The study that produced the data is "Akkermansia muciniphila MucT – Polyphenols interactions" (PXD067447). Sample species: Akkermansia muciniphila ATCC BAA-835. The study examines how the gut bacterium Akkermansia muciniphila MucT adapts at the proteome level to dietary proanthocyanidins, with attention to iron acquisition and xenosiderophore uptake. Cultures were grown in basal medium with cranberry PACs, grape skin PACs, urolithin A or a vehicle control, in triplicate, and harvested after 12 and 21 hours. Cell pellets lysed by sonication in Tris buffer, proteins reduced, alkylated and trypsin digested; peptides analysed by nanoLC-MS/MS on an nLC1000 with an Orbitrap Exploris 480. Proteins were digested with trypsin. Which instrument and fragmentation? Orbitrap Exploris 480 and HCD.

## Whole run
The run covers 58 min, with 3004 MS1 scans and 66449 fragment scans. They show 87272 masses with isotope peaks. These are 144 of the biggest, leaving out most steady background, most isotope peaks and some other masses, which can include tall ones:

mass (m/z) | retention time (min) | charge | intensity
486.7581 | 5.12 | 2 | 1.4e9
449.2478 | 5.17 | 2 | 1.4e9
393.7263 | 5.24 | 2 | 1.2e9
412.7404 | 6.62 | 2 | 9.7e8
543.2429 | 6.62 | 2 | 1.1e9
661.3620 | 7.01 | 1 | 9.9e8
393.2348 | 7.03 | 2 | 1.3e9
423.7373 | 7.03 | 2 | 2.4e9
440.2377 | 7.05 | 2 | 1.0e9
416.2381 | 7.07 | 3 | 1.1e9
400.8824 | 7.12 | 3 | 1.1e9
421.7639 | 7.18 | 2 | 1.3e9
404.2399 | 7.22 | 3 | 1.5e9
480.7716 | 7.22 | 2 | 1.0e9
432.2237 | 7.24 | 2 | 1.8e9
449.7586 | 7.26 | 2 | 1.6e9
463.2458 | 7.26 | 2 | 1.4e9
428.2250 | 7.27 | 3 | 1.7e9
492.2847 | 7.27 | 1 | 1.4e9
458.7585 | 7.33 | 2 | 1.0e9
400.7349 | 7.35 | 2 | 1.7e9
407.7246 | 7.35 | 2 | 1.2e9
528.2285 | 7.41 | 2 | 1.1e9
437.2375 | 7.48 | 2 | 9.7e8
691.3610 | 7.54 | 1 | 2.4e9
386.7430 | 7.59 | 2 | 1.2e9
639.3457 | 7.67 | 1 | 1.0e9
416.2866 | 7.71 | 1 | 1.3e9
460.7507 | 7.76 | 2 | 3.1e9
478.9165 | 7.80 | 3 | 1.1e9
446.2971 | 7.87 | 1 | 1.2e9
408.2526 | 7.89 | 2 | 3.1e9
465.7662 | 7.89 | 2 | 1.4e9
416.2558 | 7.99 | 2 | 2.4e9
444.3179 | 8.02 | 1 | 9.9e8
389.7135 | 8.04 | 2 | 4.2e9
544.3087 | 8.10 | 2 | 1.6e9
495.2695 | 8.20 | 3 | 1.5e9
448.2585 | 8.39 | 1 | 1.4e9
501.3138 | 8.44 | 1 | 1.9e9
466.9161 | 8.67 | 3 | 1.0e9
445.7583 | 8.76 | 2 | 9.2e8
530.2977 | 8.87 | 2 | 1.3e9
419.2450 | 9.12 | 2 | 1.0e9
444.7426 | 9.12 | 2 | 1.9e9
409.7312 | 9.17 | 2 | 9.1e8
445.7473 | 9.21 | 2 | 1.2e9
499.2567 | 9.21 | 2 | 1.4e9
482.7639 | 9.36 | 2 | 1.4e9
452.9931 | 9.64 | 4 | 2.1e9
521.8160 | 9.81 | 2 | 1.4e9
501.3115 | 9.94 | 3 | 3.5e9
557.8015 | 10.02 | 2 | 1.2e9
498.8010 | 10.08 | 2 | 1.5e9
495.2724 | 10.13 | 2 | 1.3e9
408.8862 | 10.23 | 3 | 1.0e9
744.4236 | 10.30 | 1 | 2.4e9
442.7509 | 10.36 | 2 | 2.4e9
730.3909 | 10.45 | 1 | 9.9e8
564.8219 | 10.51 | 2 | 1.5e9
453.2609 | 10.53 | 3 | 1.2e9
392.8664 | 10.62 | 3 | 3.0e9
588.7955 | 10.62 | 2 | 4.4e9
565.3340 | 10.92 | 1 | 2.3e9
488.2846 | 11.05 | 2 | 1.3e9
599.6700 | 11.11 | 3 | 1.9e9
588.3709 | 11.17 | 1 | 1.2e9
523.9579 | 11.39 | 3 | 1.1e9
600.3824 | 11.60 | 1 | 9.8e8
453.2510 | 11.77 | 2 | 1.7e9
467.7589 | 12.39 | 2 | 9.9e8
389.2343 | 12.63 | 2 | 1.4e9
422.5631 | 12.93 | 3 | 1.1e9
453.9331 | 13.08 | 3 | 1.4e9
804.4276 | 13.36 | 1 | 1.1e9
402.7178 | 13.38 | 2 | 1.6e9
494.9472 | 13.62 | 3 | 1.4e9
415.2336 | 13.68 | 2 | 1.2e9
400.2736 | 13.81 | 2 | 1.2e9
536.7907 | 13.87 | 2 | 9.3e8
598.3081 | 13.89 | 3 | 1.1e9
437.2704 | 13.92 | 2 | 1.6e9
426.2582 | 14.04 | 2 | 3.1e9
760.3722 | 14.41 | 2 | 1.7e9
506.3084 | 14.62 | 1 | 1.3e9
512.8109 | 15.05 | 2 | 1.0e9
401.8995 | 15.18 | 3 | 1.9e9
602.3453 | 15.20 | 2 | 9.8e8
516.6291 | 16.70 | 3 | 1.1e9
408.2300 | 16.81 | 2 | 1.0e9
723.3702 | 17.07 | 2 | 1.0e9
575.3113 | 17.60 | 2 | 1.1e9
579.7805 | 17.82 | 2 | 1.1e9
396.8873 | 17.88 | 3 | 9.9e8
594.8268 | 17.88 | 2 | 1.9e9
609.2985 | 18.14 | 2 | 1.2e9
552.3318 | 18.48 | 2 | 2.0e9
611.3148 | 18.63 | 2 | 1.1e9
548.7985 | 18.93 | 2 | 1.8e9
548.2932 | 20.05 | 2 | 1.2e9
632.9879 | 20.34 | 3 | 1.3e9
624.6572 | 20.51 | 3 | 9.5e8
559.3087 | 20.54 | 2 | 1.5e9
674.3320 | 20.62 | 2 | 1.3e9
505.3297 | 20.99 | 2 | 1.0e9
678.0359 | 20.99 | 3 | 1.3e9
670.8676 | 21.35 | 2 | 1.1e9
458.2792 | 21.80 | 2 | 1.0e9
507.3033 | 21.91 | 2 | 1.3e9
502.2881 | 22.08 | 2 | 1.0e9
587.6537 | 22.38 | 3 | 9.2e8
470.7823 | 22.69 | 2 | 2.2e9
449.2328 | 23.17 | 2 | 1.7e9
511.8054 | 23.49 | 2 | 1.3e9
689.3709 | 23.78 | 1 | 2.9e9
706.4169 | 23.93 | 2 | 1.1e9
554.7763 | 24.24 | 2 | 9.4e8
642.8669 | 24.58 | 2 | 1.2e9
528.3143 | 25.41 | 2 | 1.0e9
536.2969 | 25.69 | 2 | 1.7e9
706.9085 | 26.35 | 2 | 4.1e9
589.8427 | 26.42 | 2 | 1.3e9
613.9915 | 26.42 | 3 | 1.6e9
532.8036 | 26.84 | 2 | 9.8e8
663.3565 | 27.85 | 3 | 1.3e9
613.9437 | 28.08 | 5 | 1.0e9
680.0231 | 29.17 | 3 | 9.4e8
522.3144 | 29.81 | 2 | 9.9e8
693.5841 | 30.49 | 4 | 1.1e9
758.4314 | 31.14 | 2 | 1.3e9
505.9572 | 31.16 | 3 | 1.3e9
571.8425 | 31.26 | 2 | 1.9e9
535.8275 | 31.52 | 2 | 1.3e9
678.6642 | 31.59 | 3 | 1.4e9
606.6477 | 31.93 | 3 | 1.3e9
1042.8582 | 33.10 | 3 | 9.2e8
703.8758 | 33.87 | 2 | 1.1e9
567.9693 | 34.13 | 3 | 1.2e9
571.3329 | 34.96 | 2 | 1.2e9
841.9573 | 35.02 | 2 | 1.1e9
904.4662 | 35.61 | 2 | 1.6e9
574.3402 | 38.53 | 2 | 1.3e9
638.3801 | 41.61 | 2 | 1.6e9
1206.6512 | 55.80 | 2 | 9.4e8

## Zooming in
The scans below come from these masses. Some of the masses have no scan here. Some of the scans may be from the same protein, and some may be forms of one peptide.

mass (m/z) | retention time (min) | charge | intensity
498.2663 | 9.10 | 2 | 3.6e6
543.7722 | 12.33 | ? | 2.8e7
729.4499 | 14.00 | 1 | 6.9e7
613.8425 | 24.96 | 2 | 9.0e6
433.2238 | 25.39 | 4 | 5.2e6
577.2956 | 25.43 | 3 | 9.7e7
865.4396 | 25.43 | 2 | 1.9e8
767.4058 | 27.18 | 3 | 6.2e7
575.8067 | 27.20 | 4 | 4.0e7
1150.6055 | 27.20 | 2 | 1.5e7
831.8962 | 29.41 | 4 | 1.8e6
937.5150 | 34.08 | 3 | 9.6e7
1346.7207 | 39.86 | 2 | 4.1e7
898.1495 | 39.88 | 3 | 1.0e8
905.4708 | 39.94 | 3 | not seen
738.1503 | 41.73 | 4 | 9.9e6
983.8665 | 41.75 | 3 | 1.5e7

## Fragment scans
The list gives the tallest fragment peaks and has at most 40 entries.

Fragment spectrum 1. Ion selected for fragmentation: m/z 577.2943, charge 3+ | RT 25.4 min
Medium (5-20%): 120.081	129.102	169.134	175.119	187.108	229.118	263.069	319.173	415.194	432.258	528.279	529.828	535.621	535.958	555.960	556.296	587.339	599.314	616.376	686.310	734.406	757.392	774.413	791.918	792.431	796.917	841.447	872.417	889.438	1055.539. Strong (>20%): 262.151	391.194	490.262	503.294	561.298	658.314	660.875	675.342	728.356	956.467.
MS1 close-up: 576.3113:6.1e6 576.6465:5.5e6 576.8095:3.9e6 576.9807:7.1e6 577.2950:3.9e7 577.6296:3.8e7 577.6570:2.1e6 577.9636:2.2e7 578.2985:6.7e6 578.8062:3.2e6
Suggested sequence: DGNKIAELDVNAVESR, probability 99%
Source protein: Uncharacterized protein (Amuc_1229, B2URG9)
Fragment ions: {"y1": 175.119, "int(LD)": 229.118, "y2": 262.151, "y3": 391.194, "b4": 415.194, "y4": 490.262, "b5": 528.279, "y5": 561.298, "b6": 599.314, "y6-NH3": 658.314, "y6": 675.342, "b7": 728.356, "y7": 774.413, "b8": 841.447, "y8-NH3": 872.417, "y8": 889.438, "b9": 956.467, "b10": 1055.539}

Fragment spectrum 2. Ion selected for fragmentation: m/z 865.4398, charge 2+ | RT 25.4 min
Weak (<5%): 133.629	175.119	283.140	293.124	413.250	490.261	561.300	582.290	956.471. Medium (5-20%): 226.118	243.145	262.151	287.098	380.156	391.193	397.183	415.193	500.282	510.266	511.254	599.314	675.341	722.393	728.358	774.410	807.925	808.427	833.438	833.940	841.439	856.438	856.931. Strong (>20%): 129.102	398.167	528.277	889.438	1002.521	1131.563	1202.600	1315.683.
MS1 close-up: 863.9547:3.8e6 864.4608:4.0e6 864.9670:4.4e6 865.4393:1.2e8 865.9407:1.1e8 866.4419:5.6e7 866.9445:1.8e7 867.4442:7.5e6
Same neutral mass as scan 1, at another charge and at about the same time. The peaks in common include scan 1's y1, y2, y3, y4, y5, y6, y7 and y8.
Suggested sequence: DGNKIAELDVNAVESR, probability 99%
Source protein: Uncharacterized protein (Amuc_1229, B2URG9)
Fragment ions: {"y1": 175.119, "int(NK)": 243.145, "y2": 262.151, "b3": 287.098, "y3": 391.193, "b4-H2O": 397.183, "b4-NH3": 398.167, "int(GNKI)": 413.250, "b4": 415.193, "y4": 490.261, "a5": 500.282, "b5-H2O": 510.266, "b5-NH3": 511.254, "b5": 528.277, "y5": 561.300, "b6-NH3": 582.290, "b6": 599.314, "y6": 675.341, "y13^2+": 722.393, "b7": 728.358, "y7": 774.410, "y15^2+": 807.925, "y15^2+ 13C": 808.427, "b8": 841.439, "prec-H2O^2+": 856.438, "prec-NH3^2+": 856.931, "y8": 889.438, "b9": 956.471, "y9": 1002.521, "y10": 1131.563, "y11": 1202.600, "y12": 1315.683}

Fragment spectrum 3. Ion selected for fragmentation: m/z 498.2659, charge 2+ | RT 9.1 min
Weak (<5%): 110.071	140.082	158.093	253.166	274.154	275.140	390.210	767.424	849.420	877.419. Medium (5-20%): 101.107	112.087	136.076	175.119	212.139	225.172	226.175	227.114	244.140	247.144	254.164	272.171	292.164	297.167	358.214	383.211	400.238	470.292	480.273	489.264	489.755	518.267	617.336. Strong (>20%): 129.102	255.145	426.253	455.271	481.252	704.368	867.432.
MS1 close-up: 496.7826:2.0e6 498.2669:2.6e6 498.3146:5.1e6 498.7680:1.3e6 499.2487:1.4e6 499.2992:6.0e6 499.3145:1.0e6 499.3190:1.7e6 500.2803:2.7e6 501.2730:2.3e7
Suggested sequence: KYSAENRK, probability 99%
Source protein: C4-type zinc ribbon domain-containing protein (CXT95_07265, A0AAX0WLB2)
Fragment ions: {"a1": 101.107, "Imm-R-NH3": 112.087, "y1-H2O": 129.102, "Imm-Y": 136.076, "b2-H2O": 274.154, "b2-NH3": 275.140, "b2": 292.164, "prec-H2O^2+": 489.264, "prec-NH3^2+": 489.755, "y5": 617.336, "y6": 704.368, "b7": 849.420, "y7": 867.432}

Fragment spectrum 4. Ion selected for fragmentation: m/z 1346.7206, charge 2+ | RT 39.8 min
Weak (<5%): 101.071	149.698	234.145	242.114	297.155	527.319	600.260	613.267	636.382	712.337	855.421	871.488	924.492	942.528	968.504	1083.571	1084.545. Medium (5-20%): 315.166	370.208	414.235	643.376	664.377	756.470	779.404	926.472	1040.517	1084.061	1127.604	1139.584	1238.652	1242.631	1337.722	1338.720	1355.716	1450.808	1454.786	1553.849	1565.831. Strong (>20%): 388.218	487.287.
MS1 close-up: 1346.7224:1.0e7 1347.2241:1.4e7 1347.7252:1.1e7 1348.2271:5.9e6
Suggested sequence: VSQVIHDFNVVVIDGGAADLGVVPGSK, probability 99%
Source protein: Uncharacterized protein (Amuc_1229, B2URG9)
Fragment ions: {"Imm-Q": 101.071, "y2": 234.145, "int(PGS)": 242.114, "b3-H2O": 297.155, "b3": 315.166, "y4-H2O": 370.208, "y4": 388.218, "b4": 414.235, "y5": 487.287, "b5": 527.319, "a6": 636.382, "y7": 643.376, "b6": 664.377, "b7": 779.404, "y9": 871.488, "b8": 926.472, "y10": 942.528, "b9": 1040.517, "y22^2+": 1083.571, "y13": 1127.604, "b10": 1139.584, "b11": 1238.652, "y14": 1242.631, "b12": 1337.722, "b12 13C": 1338.720, "y15": 1355.716, "b13": 1450.808, "y16": 1454.786, "y17": 1553.849, "b14": 1565.831}

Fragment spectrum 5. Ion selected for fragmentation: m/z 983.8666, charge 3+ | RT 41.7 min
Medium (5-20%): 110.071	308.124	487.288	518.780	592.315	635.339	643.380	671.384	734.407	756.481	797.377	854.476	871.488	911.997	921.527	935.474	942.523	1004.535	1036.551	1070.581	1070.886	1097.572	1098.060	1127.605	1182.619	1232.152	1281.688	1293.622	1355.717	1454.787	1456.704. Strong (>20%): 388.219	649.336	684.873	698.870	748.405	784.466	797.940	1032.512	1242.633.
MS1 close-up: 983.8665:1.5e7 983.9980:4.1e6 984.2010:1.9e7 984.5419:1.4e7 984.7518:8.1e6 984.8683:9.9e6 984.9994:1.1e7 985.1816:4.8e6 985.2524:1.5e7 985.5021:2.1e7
Against scan 4, this peptide measures about 257.15 Da heavier. Shared peaks include scan 4's y5, y7, y9, y10, y13, y14, y15 and y16. Shifted by that mass: scan 4's b4 to 671.384 (b6 here), b5 to 784.466 (b7 here), b6 to 921.527 (b8 here), b7 to 1036.551 (b9 here).
Suggested sequence: TRVSQVIHDFNVVVIDGGAADLGVVPGSK, probability 99%
Source protein: Uncharacterized protein (Amuc_1229, B2URG9)
Fragment ions: {"Imm-H": 110.071, "y4": 388.219, "y5": 487.288, "b9^2+": 518.780, "b10^2+": 592.315, "y7": 643.380, "b11^2+": 649.336, "b6": 671.384, "b12^2+": 698.870, "b13^2+": 748.405, "b7": 784.466, "b14^2+": 797.940, "b15^2+": 854.476, "y9": 871.488, "b16^2+": 911.997, "b8": 921.527, "y10": 942.523, "b19^2+": 1004.535, "b9": 1036.551, "y12": 1070.581, "b21^2+": 1097.572, "y13": 1127.605, "b23^2+": 1182.619, "b24^2+": 1232.152, "y14": 1242.633, "b25^2+": 1281.688, "y15": 1355.717, "y16": 1454.787}

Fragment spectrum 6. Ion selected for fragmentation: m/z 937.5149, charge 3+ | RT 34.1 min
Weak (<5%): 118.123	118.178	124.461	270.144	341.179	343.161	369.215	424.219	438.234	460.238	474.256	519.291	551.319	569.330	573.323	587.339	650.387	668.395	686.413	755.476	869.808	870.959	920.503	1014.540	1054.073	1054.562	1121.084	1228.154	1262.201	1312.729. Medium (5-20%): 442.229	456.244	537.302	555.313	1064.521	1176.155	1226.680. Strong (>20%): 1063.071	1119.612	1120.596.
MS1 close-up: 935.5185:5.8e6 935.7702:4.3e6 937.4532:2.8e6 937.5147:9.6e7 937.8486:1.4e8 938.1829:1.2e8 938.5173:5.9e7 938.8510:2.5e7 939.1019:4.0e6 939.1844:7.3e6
Suggested sequence: VSTATILPSTVTAGERVEAGDVVVSVRP, probability 90%
Source protein: Uncharacterized protein (Amuc_1229, B2URG9)
Fragment ions: {"b3-H2O": 270.144, "b4-H2O": 341.179, "int(AGDV)": 343.161, "b5-H2O": 442.229, "b5": 460.238, "b6-H2O": 555.313, "b6": 573.323, "b7-H2O": 668.395, "b7": 686.413, "y7": 755.476, "y17^2+": 870.959, "y18^2+": 920.503, "y20^2+": 1014.540, "y21-H2O^2+": 1054.073, "y21-NH3^2+": 1054.562, "y21^2+": 1063.071, "y22^2+": 1119.612, "y23^2+": 1176.155, "y12": 1226.680, "y25^2+": 1262.201, "y26^2+": 1312.729}

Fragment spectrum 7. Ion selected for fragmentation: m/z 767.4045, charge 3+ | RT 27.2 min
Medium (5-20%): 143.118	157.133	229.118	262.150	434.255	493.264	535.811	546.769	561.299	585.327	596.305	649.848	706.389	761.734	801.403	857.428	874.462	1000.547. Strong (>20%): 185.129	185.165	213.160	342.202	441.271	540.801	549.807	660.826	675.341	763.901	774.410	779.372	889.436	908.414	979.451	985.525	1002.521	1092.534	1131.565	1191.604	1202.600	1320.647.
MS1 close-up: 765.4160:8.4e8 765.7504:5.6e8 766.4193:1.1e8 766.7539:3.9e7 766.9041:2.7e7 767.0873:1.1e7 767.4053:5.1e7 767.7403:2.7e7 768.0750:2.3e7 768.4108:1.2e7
Compared with scan 2, this peptide measures about 570.33 Da heavier. Recurring here: scan 2's y2, y5, y6, y7, y8, y9, y10 and y11. Moved by the same mass: scan 2's b3 to 857.428 (b8 here), b4 to 985.525 (b9 here).
Suggested sequence: LAVMRDGNKIAELDVNAVESR, probability 99%
Source protein: Uncharacterized protein (Amuc_1229, B2URG9)
Fragment ions: {"a2": 157.133, "b2": 185.129, "int(LD)": 229.118, "y2": 262.150, "b9^2+": 493.264, "b10-H2O^2+": 540.801, "b10^2+": 549.807, "y5": 561.299, "b11^2+": 585.327, "b12^2+": 649.848, "y6": 675.341, "b13^2+": 706.389, "prec-NH3^3+": 761.734, "b14^2+": 763.901, "y7": 774.410, "b8": 857.428, "y8": 889.436, "b9": 985.525, "y9": 1002.521, "y10": 1131.565, "y11": 1202.600}
Likely interfering peptide: LVEVLAETEDKMR, charge 2, m/z 766.90; its peaks: b2 213.160, b3 342.202, y3 434.255, b4 441.271, y6 779.372, y7 908.414, y8 979.451, y9 1092.534, y10 1191.604, y11 1320.647

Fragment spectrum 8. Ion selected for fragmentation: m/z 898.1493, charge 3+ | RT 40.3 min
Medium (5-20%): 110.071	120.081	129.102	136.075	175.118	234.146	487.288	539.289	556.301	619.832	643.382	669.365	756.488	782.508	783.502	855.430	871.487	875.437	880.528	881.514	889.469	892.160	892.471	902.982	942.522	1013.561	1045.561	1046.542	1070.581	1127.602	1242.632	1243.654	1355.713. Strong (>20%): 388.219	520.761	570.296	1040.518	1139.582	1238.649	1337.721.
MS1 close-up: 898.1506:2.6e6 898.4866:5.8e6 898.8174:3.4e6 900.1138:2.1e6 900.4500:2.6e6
The same neutral mass as scan 4, in a different charge state. The peaks in common include scan 4's y4, y5, y7, y9, y10, y13, y14 and y15.
Suggested sequence: VSQVIHDFNVVVIDGGAADLGVVPGSK, probability 99%
Source protein: Uncharacterized protein (Amuc_1229, B2URG9)
Fragment ions: {"Imm-H": 110.071, "Imm-F": 120.081, "y1-H2O": 129.102, "y2": 234.146, "y4": 388.219, "y5": 487.288, "b9^2+": 520.761, "b10^2+": 570.296, "b11^2+": 619.832, "y7": 643.382, "b12^2+": 669.365, "y9": 871.487, "prec-NH3^3+": 892.471, "y10": 942.522, "y11": 1013.561, "b9": 1040.518, "y12": 1070.581, "y13": 1127.602, "b10": 1139.582, "b11": 1238.649, "y14": 1242.632, "b12": 1337.721, "y15": 1355.713}

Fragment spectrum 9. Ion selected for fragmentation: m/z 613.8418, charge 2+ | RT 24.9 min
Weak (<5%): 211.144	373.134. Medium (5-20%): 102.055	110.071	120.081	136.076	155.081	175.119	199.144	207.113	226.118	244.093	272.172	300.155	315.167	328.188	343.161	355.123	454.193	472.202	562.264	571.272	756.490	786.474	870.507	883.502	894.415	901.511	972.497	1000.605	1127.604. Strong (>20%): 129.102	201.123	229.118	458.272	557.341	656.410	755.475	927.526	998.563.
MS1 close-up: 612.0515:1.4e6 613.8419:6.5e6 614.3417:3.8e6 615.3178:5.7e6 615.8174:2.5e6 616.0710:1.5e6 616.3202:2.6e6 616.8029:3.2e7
Suggested sequence: VEAGDVVVSVRP, probability 99%
Source protein: Uncharacterized protein (Amuc_1229, B2URG9)
Fragment ions: {"Imm-E": 102.055, "int(VV)": 199.144, "a2": 201.123, "b2": 229.118, "int(AGD)": 244.093, "y2": 272.172, "b3": 300.155, "int(AGDV)": 343.161, "int(EAGD)": 373.134, "b5-H2O": 454.193, "y4": 458.272, "b5": 472.202, "y5": 557.341, "b6": 571.272, "y6": 656.410, "y7": 755.475, "y8": 870.507, "y9": 927.526, "y10": 998.563, "y11": 1127.604}

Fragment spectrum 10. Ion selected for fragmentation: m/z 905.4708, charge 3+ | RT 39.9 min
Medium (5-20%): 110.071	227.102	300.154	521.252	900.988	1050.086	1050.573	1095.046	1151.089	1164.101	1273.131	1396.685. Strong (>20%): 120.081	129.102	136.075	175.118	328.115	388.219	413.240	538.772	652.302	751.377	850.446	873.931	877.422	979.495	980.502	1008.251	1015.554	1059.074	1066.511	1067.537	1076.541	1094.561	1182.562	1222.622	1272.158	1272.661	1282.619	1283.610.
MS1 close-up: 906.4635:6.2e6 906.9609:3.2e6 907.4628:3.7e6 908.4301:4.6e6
Suggested sequence: unassigned

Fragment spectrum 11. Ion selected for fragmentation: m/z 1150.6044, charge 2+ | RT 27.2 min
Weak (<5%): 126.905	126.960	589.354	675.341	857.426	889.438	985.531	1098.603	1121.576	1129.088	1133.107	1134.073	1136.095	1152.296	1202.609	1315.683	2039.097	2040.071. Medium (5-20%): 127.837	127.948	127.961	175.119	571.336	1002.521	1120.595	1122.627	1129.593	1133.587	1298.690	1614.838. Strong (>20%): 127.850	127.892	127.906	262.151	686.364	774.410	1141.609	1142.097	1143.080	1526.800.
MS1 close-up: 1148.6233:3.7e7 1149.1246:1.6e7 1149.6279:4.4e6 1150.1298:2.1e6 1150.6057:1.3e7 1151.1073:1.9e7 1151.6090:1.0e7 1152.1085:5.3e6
Same neutral mass as scan 7, at another charge and at about the same time. The peaks in common include that scan's b8, b9, y2, y6, y7, y8, y9 and y11.
Suggested sequence: LAVMRDGNKIAELDVNAVESR, probability 99%
Source protein: Uncharacterized protein (Amuc_1229, B2URG9)
Fragment ions: {"y1": 175.119, "y2": 262.151, "b5": 571.336, "y6": 675.341, "b6": 686.364, "y7": 774.410, "b8": 857.426, "y8": 889.438, "b9": 985.531, "y9": 1002.521, "b10": 1098.603, "prec-H2O^2+": 1141.609, "prec-NH3^2+": 1142.097, "y11": 1202.609, "b12": 1298.690, "y12": 1315.683, "b14": 1526.800, "y15": 1614.838}

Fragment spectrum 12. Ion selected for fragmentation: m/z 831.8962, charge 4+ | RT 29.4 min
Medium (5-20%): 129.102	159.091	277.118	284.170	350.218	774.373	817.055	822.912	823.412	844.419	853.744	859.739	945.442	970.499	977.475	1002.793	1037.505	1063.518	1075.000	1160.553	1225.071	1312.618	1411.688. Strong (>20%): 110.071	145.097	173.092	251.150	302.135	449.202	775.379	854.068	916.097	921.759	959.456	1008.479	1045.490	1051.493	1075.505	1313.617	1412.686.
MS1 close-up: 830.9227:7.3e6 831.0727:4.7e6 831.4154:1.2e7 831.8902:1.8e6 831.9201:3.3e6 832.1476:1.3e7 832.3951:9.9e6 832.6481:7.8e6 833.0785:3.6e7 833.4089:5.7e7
Suggested sequence: TAEFLWQEGHTAHETREEAIEETLTMHK, probability 90%
Source protein: Proline--tRNA ligase (proS, B2UL92)
Fragment ions: {"Imm-H": 110.071, "y1-H2O": 129.102, "a2": 145.097, "Imm-W": 159.091, "b2": 173.092, "int(EF)": 277.118, "y2": 284.170, "b3": 302.135, "b4": 449.202, "y21^3+": 817.055, "y14^2+": 844.419, "y22^3+": 859.739, "y23^3+": 921.759, "y24^3+": 959.456, "y16^2+": 977.475, "y25^3+": 1008.479, "y26^3+": 1051.493, "y18^2+": 1063.518, "y20^2+": 1160.553, "y21^2+": 1225.071, "y12-H2O": 1412.686}

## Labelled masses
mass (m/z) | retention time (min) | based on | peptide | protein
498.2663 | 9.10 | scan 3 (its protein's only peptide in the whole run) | KYSAENRK | C4-type zinc ribbon domain-containing protein (A0AAX0WLB2) (rests on one peptide)
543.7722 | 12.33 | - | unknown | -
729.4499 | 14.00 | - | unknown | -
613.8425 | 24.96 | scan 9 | VEAGDVVVSVRP | Uncharacterized protein (B2URG9)
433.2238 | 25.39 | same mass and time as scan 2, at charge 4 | DGNKIAELDVNAVESR | Uncharacterized protein (B2URG9)
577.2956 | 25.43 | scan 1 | DGNKIAELDVNAVESR | Uncharacterized protein (B2URG9)
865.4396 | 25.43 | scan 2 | DGNKIAELDVNAVESR | Uncharacterized protein (B2URG9)
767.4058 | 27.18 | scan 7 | LAVMRDGNKIAELDVNAVESR | Uncharacterized protein (B2URG9)
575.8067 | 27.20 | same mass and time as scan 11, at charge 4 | LAVMRDGNKIAELDVNAVESR | Uncharacterized protein (B2URG9)
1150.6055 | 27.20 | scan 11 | LAVMRDGNKIAELDVNAVESR | Uncharacterized protein (B2URG9)
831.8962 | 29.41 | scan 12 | TAEFLWQEGHTAHETREEAIEETLTMHK | proS
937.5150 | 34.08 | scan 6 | VSTATILPSTVTAGERVEAGDVVVSVRP | Uncharacterized protein (B2URG9)
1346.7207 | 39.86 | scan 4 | VSQVIHDFNVVVIDGGAADLGVVPGSK | Uncharacterized protein (B2URG9)
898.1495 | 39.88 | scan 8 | VSQVIHDFNVVVIDGGAADLGVVPGSK | Uncharacterized protein (B2URG9)
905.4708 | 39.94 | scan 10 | unknown | -
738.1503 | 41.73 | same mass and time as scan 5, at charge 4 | TRVSQVIHDFNVVVIDGGAADLGVVPGSK | Uncharacterized protein (B2URG9)
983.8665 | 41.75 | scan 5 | TRVSQVIHDFNVVVIDGGAADLGVVPGSK | Uncharacterized protein (B2URG9)

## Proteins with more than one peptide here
- Scans 1, 2, 4, 5, 6, 7, 8, 9 and 11: 6 peptides of Uncharacterized protein (Amuc_1229, B2URG9). These scans cover residues 181-258 of its 258 residues.